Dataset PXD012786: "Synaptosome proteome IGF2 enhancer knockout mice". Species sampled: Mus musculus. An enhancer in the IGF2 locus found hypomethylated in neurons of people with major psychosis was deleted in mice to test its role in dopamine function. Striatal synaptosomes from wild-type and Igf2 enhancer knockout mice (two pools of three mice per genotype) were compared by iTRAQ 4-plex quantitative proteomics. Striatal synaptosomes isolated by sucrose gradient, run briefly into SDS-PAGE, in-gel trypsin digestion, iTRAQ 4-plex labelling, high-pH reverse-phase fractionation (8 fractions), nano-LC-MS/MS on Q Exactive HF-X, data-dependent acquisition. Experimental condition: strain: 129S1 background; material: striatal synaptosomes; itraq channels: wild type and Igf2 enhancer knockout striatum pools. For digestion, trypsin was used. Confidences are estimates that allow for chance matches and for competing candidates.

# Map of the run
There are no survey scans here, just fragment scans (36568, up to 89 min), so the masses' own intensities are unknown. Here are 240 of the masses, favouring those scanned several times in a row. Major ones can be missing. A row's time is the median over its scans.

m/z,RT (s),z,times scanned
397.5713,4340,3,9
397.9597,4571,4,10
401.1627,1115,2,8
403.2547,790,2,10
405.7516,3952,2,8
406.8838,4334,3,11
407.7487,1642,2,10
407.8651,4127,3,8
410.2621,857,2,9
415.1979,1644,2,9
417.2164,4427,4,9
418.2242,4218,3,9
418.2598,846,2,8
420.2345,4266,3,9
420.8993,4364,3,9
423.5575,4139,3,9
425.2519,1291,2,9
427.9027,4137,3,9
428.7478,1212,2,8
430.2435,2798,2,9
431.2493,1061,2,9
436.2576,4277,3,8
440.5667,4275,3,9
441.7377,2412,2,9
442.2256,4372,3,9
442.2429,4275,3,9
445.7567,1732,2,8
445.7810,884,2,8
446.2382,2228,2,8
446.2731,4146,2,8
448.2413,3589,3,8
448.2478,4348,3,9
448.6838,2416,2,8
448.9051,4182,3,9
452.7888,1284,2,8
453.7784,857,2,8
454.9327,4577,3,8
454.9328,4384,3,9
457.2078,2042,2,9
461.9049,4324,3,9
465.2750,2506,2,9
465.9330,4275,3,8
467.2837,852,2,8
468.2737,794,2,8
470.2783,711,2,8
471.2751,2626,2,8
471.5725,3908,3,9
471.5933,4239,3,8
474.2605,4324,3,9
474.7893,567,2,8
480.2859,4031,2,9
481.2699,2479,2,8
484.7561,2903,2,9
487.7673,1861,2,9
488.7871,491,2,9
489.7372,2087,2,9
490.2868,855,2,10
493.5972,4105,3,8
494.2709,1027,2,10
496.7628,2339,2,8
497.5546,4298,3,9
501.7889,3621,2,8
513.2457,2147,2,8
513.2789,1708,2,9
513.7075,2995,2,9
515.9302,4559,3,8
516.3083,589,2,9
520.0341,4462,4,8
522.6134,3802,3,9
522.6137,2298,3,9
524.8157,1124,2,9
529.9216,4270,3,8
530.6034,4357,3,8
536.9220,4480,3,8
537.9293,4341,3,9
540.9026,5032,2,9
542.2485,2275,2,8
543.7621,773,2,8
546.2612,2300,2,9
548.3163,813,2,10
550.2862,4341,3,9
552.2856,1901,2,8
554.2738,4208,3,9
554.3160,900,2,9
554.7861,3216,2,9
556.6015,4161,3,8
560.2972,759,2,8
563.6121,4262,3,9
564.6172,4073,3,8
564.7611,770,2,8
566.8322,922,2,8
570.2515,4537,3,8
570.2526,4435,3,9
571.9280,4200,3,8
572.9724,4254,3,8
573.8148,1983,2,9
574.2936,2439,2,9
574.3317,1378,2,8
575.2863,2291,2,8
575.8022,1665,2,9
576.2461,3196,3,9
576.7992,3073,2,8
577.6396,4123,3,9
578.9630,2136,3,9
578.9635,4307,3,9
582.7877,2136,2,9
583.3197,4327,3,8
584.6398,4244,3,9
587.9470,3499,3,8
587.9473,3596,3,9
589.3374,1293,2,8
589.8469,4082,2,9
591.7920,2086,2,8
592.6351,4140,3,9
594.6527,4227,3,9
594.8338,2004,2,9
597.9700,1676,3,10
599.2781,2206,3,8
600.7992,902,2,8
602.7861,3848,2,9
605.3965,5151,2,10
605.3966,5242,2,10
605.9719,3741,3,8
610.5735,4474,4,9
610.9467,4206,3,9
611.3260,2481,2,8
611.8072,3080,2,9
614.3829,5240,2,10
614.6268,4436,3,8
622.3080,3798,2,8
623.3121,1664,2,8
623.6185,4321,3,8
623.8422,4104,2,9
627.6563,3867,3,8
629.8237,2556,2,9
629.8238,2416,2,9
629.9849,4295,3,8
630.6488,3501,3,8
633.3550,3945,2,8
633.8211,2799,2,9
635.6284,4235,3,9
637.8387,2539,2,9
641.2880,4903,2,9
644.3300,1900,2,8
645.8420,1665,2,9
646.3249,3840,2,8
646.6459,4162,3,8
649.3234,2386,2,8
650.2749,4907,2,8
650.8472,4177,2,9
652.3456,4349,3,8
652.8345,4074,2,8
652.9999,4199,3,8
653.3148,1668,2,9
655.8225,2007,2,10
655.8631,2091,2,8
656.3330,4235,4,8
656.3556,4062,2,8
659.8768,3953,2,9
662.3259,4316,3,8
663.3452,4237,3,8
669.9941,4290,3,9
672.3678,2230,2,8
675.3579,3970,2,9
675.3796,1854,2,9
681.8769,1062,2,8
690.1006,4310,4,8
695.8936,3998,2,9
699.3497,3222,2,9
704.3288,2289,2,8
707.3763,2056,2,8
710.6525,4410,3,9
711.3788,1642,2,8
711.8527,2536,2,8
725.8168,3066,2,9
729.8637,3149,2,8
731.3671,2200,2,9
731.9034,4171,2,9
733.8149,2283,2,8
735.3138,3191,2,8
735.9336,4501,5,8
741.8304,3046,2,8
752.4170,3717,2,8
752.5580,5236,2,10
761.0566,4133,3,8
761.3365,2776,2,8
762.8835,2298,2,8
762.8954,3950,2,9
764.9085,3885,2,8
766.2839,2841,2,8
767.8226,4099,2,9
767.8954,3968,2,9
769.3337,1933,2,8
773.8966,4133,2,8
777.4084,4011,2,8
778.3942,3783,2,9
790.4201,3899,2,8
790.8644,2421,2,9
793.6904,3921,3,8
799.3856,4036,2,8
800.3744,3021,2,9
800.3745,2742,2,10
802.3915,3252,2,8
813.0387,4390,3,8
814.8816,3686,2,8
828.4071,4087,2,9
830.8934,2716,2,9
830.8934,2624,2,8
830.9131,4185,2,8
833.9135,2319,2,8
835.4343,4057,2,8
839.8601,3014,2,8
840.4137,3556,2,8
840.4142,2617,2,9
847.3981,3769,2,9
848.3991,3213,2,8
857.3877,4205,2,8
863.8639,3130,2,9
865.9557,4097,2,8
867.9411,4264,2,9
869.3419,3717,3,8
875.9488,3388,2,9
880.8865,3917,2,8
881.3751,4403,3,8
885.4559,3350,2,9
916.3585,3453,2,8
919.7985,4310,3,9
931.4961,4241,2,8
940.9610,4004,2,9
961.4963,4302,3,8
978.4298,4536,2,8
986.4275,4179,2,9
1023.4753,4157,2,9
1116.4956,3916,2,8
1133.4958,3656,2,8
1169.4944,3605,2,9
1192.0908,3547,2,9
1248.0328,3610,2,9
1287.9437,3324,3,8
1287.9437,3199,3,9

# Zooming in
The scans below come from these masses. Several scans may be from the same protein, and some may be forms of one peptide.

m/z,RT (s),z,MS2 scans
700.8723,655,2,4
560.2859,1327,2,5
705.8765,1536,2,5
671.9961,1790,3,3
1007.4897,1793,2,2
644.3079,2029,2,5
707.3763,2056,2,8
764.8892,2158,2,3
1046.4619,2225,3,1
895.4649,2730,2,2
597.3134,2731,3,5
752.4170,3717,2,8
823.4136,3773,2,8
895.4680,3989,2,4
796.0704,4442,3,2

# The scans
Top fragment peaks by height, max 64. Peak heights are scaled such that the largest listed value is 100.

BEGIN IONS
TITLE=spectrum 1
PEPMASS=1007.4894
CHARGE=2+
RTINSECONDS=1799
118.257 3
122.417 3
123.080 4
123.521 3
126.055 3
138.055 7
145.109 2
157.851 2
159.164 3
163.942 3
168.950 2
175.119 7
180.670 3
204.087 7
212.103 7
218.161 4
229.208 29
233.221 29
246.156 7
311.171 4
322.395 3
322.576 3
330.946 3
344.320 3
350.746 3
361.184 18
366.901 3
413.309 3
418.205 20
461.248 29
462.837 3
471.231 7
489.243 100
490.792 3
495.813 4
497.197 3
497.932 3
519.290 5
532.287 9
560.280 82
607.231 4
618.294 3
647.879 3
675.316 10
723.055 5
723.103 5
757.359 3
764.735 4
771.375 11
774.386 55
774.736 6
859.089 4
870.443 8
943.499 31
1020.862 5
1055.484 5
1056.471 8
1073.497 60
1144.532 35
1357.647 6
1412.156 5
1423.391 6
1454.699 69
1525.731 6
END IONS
Annotated peaks: b4 (489.243), b5 (560.280), y16 (1454.699), y12 (1073.497), y9 (774.386), y13 (1144.532), a4 (461.248), b3 (418.205), b2 (361.184), b7 (771.375), y8 (675.316), a5 (532.287), y12-NH3 (1056.471), b8 (870.443), b1 (246.156), b4-H2O (471.231), y1 (175.119), int(PN) (212.103), y15 (1357.647), y17 (1525.731), y12-H2O (1055.484), a1 (218.161), int(PNV) (311.171), y7 (618.294), y9-NH3 (757.359), intact tag (145.109)
Peptide: [+144.1021]-TDGAAPNVAPSDVGGGGGTNR (0.99)

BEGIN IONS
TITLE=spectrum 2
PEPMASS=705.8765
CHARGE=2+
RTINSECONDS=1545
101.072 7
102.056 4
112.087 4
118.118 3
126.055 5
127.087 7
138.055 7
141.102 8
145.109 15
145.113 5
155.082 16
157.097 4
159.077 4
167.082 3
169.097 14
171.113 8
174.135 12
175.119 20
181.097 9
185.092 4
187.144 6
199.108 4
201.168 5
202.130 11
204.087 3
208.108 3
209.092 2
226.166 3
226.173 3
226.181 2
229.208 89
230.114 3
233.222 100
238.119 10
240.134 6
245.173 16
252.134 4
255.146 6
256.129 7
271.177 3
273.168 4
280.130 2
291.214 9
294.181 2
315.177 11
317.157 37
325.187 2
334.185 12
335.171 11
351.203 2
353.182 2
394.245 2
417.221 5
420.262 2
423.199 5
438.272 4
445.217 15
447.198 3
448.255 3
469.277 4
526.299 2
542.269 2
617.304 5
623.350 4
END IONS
Annotated peaks: b2 (317.157), y1 (175.119), intact tag (145.109), b3 (445.217), a1 (174.135), b1 (202.130), Imm-Q (101.072), a3 (417.221), Imm-R-NH3 (112.087), y6-NH3 (623.350), y4-NH3 (469.277), y2-NH3 (271.177), y5-NH3 (526.299), b4 (542.269)
Peptide: [+144.1021]-GDQPAASPGPTLR (0.90)

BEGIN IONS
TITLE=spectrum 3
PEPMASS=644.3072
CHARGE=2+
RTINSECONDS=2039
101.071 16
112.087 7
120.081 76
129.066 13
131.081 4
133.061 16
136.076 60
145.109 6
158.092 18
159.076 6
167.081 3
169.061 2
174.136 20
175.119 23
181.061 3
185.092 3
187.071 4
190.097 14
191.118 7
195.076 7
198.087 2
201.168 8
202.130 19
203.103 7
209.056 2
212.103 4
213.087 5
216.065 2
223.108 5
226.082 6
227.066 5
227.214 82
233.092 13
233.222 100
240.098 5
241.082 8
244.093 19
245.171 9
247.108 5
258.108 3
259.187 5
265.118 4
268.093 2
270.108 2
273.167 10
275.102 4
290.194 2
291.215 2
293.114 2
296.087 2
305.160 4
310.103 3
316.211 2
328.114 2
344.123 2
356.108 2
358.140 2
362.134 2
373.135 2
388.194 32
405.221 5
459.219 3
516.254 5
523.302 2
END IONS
Annotated peaks: Imm-F (120.081), Imm-Y (136.076), b3 (388.194), y1 (175.119), a1 (174.136), b1 (202.130), y1-NH3 (158.092), Imm-Q (101.071), b2 (273.167), a2 (245.171), Imm-R-NH3 (112.087), intact tag (145.109), b4 (516.254), y2-NH3 (305.160), int(DQE) (373.135)
Peptide: [+144.1021]-GADQEYSAFR (0.95)

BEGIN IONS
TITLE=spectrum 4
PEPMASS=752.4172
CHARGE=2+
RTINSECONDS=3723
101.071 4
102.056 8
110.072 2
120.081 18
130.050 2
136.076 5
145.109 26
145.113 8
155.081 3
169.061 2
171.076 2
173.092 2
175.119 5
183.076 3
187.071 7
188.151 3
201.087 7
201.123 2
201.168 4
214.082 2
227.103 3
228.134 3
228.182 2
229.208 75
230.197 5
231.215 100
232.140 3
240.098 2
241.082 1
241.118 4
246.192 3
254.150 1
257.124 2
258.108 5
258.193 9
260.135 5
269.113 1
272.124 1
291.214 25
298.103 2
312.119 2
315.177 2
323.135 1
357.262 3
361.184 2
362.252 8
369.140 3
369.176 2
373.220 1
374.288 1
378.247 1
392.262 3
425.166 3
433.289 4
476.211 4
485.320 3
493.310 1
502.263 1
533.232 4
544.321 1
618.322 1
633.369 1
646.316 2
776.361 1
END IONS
Annotated peaks: intact tag (145.109), y1 (291.214), b1 (258.193), y2 (362.252), Imm-E (102.056), a1 (230.197), y3 (433.289), Imm-Q (101.071), b3 (485.320), b2 (357.262), y4-H2O (544.321), y5 (633.369)
Peptide: [+144.1021]-IVQAEGEAEAAK[+144.1021] (0.90)

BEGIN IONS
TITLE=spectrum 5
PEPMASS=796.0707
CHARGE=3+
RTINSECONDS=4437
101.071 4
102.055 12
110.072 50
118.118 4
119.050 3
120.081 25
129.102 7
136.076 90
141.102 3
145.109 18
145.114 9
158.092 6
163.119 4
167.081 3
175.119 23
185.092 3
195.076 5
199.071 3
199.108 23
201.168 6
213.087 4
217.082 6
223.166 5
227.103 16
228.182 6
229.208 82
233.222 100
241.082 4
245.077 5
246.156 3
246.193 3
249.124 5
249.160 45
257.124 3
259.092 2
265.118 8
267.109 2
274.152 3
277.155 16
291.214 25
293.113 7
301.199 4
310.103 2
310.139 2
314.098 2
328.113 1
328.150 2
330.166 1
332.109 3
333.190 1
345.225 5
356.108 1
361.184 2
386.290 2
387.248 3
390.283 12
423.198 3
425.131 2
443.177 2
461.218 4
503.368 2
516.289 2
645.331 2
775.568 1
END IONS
Annotated peaks: no ion series assigned
Peptide: unassigned

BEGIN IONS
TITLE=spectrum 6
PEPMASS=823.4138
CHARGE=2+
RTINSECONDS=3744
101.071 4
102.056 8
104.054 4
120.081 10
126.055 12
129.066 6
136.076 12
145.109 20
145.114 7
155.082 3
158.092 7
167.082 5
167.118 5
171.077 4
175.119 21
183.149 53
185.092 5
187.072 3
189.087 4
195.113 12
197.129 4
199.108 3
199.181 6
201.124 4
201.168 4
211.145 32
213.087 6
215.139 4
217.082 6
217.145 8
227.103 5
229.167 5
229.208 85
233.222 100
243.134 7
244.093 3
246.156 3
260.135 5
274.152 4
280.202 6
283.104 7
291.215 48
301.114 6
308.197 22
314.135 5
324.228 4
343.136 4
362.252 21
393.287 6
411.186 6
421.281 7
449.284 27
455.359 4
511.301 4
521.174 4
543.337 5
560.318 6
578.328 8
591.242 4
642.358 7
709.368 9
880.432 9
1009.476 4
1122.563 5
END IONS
Annotated peaks: y1 (291.215), y3 (449.284), int(PPI) (308.197), y2 (362.252), intact tag (145.109), y7 (880.432), y5 (709.368), y4 (578.328), Imm-E (102.056), int(PPII) (421.281), int(EGN-H2O) (283.104), int(EGN) (301.114), b2 (217.082), y4-H2O (560.318), b4 (411.186), b3 (314.135), y9 (1122.563), y8 (1009.476), Imm-M (104.054), a2 (189.087), int(PII) (324.228)
Peptide: TDPPIIEGNMESAK[+144.1021] (0.99)

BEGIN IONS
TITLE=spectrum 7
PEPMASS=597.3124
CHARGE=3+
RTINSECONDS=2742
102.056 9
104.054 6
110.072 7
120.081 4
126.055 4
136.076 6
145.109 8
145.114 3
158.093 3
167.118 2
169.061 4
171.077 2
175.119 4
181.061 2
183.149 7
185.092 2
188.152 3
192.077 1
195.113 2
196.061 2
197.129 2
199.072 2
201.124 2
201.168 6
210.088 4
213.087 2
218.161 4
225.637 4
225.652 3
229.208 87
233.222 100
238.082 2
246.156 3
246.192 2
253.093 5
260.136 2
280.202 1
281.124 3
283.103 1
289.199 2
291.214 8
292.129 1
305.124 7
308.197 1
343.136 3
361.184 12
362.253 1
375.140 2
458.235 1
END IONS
Relative to scan 6, the neutral mass is about 144.10 Da heavier. Recurring here: scan 6's y1 and y2. Shifted by that mass: scan 6's b2 to 361.184, b3 to 458.235.
Annotated peaks: b2 (361.184), Imm-E (102.056), intact tag (145.109), y1 (291.214), Imm-M (104.054), a1 (218.161), b1 (246.156), b3 (458.235), y2 (362.253)
Peptide: [+144.1021]-TDPPIIEGNMESAK[+144.1021] (0.90)

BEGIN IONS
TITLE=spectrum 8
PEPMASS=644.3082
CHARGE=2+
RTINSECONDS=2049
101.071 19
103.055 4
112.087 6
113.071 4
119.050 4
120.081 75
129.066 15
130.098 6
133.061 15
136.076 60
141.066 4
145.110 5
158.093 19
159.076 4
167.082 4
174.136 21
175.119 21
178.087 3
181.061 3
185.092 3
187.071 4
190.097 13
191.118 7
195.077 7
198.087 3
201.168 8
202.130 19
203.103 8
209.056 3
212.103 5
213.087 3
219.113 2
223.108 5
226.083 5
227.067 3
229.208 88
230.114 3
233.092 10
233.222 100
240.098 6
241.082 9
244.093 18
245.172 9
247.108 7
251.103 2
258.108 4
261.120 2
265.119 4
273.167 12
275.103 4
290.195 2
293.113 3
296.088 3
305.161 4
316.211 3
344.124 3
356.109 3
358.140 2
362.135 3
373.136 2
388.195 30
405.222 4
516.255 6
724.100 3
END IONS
Same precursor as scan 3 and at about the same time. Recurring here: scan 3's b1, b2, b3, b4 and y1.
Annotated peaks: Imm-F (120.081), Imm-Y (136.076), b3 (388.195), a1 (174.136), y1 (175.119), b1 (202.130), y1-NH3 (158.093), Imm-Q (101.071), b2 (273.167), a2 (245.172), Imm-R-NH3 (112.087), b4 (516.255), intact tag (145.110), y2-NH3 (305.161), int(DQE) (373.136)
Peptide: [+144.1021]-GADQEYSAFR (0.95)

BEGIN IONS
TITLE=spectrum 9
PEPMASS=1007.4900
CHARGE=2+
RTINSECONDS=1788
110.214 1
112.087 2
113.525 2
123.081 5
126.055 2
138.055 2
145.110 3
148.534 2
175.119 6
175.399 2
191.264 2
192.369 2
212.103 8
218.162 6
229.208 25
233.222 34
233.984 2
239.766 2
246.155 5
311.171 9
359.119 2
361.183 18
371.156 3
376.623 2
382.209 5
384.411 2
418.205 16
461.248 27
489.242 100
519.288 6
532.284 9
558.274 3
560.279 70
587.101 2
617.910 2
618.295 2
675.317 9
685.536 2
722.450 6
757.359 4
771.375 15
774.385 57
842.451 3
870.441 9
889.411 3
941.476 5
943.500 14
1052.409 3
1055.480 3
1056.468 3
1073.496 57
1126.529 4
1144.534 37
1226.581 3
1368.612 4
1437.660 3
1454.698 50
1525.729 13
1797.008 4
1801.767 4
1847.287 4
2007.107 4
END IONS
Same precursor as scan 1 and at about the same time. Shared peaks include scan 1's y1, y7, y8, y9, y12, y13, y16 and y17.
Annotated peaks: b4 (489.242), b5 (560.279), y12 (1073.496), y9 (774.385), y16 (1454.698), y13 (1144.534), a4 (461.248), b2 (361.183), b3 (418.205), b7 (771.375), y17 (1525.729), y8 (675.317), b8 (870.441), a5 (532.284), int(PNV) (311.171), int(PN) (212.103), y1 (175.119), a1 (218.162), b1 (246.155), int(APNV) (382.209), b9 (941.476), y9-NH3 (757.359), y13-H2O (1126.529), y16-NH3 (1437.660), y14-NH3 (1226.581), a8 (842.451), y10 (889.411), y12-NH3 (1056.468), y12-H2O (1055.480), intact tag (145.110), int(APSD) (371.156), Imm-R-NH3 (112.087), y7 (618.295)
Peptide: [+144.1021]-TDGAAPNVAPSDVGGGGGTNR (0.99)

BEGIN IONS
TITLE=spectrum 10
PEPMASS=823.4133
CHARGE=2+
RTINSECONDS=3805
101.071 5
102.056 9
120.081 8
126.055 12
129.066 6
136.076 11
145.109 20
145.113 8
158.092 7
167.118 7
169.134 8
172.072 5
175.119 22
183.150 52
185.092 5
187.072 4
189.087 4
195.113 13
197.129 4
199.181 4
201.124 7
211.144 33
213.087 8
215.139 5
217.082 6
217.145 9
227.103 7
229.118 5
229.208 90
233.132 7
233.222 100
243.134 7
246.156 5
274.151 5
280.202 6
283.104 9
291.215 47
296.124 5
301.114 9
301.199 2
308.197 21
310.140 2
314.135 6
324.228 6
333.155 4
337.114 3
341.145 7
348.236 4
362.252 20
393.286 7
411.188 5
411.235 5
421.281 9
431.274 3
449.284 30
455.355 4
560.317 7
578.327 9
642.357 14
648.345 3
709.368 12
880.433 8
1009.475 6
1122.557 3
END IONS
Same precursor as scan 6. Recurring here: that scan's y1, y2, y3, y4, y5, y7, y8 and y9.
Annotated peaks: y1 (291.215), y3 (449.284), int(PPI) (308.197), y2 (362.252), intact tag (145.109), y5 (709.368), int(EGN-H2O) (283.104), int(EGN) (301.114), y4 (578.327), int(PPII) (421.281), Imm-E (102.056), y7 (880.433), y4-H2O (560.317), b2 (217.082), y8 (1009.475), b3 (314.135), int(PII) (324.228), b4 (411.188), b3-H2O (296.124), a2 (189.087), y9 (1122.557), y3-H2O (431.274), int(DPP) (310.140)
Peptide: TDPPIIEGNMESAK[+144.1021] (0.99)

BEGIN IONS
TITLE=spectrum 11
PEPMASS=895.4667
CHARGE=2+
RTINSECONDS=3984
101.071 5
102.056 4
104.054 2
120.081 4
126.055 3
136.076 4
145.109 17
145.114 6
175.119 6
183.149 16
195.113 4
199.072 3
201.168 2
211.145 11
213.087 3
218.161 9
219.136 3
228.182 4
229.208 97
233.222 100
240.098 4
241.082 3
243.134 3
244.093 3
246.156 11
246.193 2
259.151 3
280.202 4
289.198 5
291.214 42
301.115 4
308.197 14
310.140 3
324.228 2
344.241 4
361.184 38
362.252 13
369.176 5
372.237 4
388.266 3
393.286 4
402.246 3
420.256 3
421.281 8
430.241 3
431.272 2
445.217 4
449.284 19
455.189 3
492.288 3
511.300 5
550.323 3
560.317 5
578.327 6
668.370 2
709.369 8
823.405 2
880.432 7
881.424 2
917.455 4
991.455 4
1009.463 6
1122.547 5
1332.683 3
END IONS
Same neutral mass as scan 7, in a different charge state, but 21 min later. Shared peaks include scan 7's b1, b2, y1 and y2.
Annotated peaks: y1 (291.214), b2 (361.184), y3 (449.284), intact tag (145.109), int(PPI) (308.197), y2 (362.252), b1 (246.156), a1 (218.161), int(PPII) (421.281), y5 (709.369), y7 (880.432), y4 (578.327), y8 (1009.463), y4-H2O (560.317), y9 (1122.547), y2-H2O (344.241), int(EGN) (301.115), y8-H2O (991.455), Imm-E (102.056), int(PPIIE) (550.323), int(DPP) (310.140), y11 (1332.683), a3 (430.241), int(PII) (324.228), y6 (823.405), y3-H2O (431.272), b5 (668.370), Imm-M (104.054)
Peptide: [+144.1021]-TDPPIIEGNMESAK[+144.1021] (0.99)

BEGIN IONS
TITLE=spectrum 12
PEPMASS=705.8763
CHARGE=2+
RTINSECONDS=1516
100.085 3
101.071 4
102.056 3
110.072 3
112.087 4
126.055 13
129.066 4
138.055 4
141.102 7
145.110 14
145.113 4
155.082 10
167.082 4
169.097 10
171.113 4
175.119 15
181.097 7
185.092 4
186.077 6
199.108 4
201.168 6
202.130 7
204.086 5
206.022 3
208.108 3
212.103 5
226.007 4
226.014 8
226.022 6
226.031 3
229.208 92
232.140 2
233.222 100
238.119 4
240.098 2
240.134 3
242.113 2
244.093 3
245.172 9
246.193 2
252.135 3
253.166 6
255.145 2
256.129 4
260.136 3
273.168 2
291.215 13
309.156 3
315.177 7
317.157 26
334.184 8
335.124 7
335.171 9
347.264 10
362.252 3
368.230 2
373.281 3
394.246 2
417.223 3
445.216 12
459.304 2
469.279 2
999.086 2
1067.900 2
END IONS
Same precursor as scan 2 and at about the same time. The peaks in common include that scan's b1, b2, b3 and y1.
Annotated peaks: b2 (317.157), y1 (175.119), intact tag (145.110), b3 (445.216), b1 (202.130), Imm-Q (101.071), Imm-R-NH3 (112.087), a3 (417.223), y4-NH3 (469.279)
Peptide: [+144.1021]-GDQPAASPGPTLR (0.90)

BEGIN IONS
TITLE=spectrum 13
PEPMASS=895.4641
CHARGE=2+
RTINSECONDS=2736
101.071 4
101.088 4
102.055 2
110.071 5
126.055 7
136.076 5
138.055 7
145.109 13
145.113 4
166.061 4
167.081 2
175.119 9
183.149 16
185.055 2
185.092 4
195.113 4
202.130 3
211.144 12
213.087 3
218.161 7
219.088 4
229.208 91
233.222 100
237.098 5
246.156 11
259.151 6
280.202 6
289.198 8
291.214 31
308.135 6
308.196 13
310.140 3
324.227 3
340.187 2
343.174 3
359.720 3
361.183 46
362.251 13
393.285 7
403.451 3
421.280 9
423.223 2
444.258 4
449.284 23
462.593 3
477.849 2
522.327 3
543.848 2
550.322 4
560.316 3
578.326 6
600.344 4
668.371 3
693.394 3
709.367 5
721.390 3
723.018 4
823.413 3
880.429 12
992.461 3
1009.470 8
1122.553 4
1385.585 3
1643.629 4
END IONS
The same neutral mass as scan 7, at another charge and at about the same time. Recurring here: scan 7's b1, b2, y1 and y2.
Annotated peaks: b2 (361.183), y1 (291.214), y3 (449.284), y2 (362.251), intact tag (145.109), int(PPI) (308.196), y7 (880.429), b1 (246.156), int(PPII) (421.280), y8 (1009.470), a1 (218.161), y4 (578.326), y5 (709.367), int(PPIIE) (550.322), y9 (1122.553), b5 (668.371), int(PII) (324.227), y4-H2O (560.316), y6 (823.413), int(DPP) (310.140), b2-H2O (343.174), Imm-E (102.055), int(DPPI) (423.223)
Peptide: [+144.1021]-TDPPIIEGNMESAK[+144.1021] (0.99)

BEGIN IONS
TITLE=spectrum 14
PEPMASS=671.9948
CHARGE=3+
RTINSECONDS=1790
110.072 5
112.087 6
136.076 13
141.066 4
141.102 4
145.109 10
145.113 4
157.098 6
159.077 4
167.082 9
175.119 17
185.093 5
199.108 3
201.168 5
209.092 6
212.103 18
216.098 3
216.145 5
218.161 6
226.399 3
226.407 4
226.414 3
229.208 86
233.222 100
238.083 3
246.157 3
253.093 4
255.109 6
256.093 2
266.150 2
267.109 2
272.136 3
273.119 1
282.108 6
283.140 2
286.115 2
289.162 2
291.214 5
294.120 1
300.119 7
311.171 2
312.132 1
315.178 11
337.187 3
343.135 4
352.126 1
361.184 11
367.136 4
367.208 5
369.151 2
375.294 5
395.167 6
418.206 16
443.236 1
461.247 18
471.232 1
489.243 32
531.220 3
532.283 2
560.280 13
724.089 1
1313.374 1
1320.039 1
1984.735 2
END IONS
Same neutral mass as scan 1, at another charge and at about the same time. The peaks in common include that scan's b1, b2, b3, b4, b5 and y1.
Annotated peaks: b4 (489.243), a4 (461.247), y1 (175.119), b3 (418.206), b5 (560.280), b2 (361.184), intact tag (145.109), Imm-R-NH3 (112.087), a1 (218.161), b1 (246.157), y2-NH3 (272.136), y2 (289.162), a5 (532.283), b4-H2O (471.232)
Peptide: [+144.1021]-TDGAAPNVAPSDVGGGGGTNR (0.90)

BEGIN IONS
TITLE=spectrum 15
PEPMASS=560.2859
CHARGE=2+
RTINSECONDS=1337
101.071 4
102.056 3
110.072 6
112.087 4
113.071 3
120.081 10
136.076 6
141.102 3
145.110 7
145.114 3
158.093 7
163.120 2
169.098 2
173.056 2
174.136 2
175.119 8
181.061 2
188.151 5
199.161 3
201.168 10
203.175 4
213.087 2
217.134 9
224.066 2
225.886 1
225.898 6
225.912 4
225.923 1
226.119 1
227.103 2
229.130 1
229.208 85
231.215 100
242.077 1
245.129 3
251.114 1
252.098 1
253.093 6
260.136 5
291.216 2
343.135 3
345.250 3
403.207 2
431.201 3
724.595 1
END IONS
Annotated peaks: no ion series assigned
Peptide: unknown

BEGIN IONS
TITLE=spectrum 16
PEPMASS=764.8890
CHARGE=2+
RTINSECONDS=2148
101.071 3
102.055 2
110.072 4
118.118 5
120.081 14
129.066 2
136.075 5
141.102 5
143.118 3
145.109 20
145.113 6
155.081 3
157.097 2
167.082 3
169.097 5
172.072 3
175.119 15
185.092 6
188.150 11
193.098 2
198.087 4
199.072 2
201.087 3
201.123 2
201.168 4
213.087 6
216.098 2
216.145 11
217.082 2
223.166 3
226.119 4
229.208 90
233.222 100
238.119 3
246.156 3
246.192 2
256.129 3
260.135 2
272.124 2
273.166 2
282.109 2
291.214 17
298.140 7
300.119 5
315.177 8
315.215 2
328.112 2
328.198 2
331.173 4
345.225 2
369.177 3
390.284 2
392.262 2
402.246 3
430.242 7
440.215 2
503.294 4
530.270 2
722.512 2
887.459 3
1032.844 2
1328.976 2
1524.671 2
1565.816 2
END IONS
Annotated peaks: intact tag (145.109), y1 (175.119), a1 (188.150), b1 (216.145), b3 (430.242), y5 (503.294), y9 (887.459), a3 (402.246), Imm-E (102.055), y3 (345.225), b2 (315.215), y3-NH3 (328.198)
Peptide: [+144.1021]-AVDPDSPAEASGLR (0.90)

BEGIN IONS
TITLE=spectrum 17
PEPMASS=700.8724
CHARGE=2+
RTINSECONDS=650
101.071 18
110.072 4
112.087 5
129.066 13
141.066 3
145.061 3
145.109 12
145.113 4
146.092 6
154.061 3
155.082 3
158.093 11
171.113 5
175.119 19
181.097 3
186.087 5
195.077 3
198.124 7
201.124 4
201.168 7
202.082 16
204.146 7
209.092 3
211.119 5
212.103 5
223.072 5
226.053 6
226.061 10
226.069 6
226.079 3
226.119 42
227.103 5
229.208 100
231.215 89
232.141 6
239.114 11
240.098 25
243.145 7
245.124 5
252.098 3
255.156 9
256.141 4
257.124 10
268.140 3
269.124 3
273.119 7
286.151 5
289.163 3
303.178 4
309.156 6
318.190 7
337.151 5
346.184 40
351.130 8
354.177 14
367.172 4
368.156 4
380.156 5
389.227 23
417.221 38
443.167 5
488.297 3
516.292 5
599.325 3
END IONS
Annotated peaks: b3 (346.184), b4 (417.221), a4 (389.227), y1 (175.119), Imm-Q (101.071), int(PQQ) (354.177), intact tag (145.109), y1-NH3 (158.093), a3 (318.190), a1 (204.146), b1 (232.141), Imm-R-NH3 (112.087), b5 (516.292), y2-NH3 (286.151), int(GGA) (186.087), y2 (303.178), a5 (488.297), b2 (289.163), b6-H2O (599.325)
Peptide: [+144.1021]-SGGAVTPQQQQR (0.99)

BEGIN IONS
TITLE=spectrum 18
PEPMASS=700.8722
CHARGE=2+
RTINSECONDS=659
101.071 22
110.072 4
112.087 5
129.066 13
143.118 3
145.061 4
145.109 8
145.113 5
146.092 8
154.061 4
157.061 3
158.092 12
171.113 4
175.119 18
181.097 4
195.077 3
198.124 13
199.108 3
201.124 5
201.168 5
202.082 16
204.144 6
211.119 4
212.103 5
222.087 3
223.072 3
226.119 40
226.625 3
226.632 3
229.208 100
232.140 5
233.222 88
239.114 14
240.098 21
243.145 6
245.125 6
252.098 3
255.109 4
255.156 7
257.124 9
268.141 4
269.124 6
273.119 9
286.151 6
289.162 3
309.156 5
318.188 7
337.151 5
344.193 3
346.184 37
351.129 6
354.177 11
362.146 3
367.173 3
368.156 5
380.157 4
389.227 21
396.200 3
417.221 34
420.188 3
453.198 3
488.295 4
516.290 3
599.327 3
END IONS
The same precursor as scan 17 and at about the same time. Recurring here: scan 17's b1, b2, b3, b4, b5 and y1.
Annotated peaks: b3 (346.184), b4 (417.221), Imm-Q (101.071), a4 (389.227), y1 (175.119), y1-NH3 (158.092), intact tag (145.109), a3 (318.188), y2-NH3 (286.151), a1 (204.144), Imm-R-NH3 (112.087), b1 (232.140), a5 (488.295), b5 (516.290), b6-H2O (599.327), b2 (289.162)
Peptide: [+144.1021]-SGGAVTPQQQQR (0.99)

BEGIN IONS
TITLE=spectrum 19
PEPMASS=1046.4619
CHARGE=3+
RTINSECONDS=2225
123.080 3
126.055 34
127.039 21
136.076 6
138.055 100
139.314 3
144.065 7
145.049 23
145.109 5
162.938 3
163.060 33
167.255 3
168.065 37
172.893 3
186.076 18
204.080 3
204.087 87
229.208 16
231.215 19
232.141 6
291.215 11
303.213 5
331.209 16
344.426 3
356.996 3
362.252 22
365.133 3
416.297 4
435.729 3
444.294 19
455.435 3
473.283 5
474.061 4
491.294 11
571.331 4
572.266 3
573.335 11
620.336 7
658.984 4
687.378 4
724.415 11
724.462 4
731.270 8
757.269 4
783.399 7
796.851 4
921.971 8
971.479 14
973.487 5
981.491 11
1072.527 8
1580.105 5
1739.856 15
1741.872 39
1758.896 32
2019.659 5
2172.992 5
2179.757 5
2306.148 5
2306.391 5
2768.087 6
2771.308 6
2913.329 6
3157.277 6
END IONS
Annotated peaks: ox HexNAc fragment (138.055), ox HexNAc (204.087), ox HexNAc-2H2O (168.065), Y0 (1758.896), y2 (362.252), b3 (444.294), ox HexNAc-H2O (186.076), b2 (331.209), y7 (971.479), y3 (491.294), Y1++ (981.491), y1 (291.215), b4 (573.335), y8 (1072.527), ox HexNAc fragment (144.065), y4 (620.336), y5 (783.399), b1 (232.141), Imm-Y (136.076), a2 (303.213), intact tag (145.109), y3-H2O (473.283), a3 (416.297), b5 (687.378)
Peptide: [+144.1021]-SVLEN[+1378.4757]TTSYEEAK[+144.1021] (0.90)

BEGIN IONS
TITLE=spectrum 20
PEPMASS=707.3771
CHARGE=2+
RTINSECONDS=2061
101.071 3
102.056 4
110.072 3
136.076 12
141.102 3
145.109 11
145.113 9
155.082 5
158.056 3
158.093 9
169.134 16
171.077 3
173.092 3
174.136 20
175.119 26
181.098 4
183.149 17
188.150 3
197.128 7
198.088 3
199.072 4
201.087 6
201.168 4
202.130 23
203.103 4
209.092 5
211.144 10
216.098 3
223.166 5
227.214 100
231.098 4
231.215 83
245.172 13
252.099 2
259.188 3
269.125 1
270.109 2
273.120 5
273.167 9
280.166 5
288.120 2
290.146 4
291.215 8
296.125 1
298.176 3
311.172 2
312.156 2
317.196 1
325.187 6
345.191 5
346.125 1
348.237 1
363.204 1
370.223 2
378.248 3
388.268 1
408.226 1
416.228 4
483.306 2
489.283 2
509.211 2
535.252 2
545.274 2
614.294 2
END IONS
Annotated peaks: y1 (175.119), b1 (202.130), a1 (174.136), a2 (245.172), intact tag (145.109), y1-NH3 (158.093), b2 (273.167), int(PLN) (325.187), y2-NH3 (273.120), int(TPV-H2O) (280.166), y2 (290.146), Imm-E (102.056), int(TPV) (298.176), b4 (483.306), b3 (370.223), int(TED) (346.125)
Peptide: [+144.1021]-GAPLNTPVTEDR (0.75)

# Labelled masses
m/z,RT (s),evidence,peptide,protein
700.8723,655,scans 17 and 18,[+144.1021]-SGGAVTPQQQQR,Adcy5
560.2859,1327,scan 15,not assigned,-
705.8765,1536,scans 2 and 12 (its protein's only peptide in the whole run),[+144.1021]-GDQPAASPGPTLR,Shank3 (rests on one peptide)
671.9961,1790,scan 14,[+144.1021]-TDGAAPNVAPSDVGGGGGTNR,Cntn1
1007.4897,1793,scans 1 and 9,[+144.1021]-TDGAAPNVAPSDVGGGGGTNR,Cntn1
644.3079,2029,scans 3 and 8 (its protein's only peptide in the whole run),[+144.1021]-GADQEYSAFR,Gria2 (rests on one peptide)
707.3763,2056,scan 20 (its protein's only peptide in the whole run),[+144.1021]-GAPLNTPVTEDR (uncertain),"Etfdh, if the peptide is right (rests on one peptide)"
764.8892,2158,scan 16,[+144.1021]-AVDPDSPAEASGLR,Nherf1
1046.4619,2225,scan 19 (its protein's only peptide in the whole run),[+144.1021]-SVLEN[+1378.4757]TTSYEEAK[+144.1021],Asah1 (rests on one peptide)
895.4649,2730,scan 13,[+144.1021]-TDPPIIEGNMESAK[+144.1021],Cntn1
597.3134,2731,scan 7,[+144.1021]-TDPPIIEGNMESAK[+144.1021],Cntn1
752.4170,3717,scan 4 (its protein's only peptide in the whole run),[+144.1021]-IVQAEGEAEAAK[+144.1021],Phb2 (rests on one peptide)
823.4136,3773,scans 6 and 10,TDPPIIEGNMESAK[+144.1021],Cntn1
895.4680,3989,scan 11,[+144.1021]-TDPPIIEGNMESAK[+144.1021],Cntn1
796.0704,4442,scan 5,not assigned,-

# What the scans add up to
- Scans 1, 6, 7, 9, 10, 11, 13 and 14: 2 peptides of Contactin-1 (Cntn1, P12960). These scans cover residues 656-669 and 703-723 of its 1020 residues.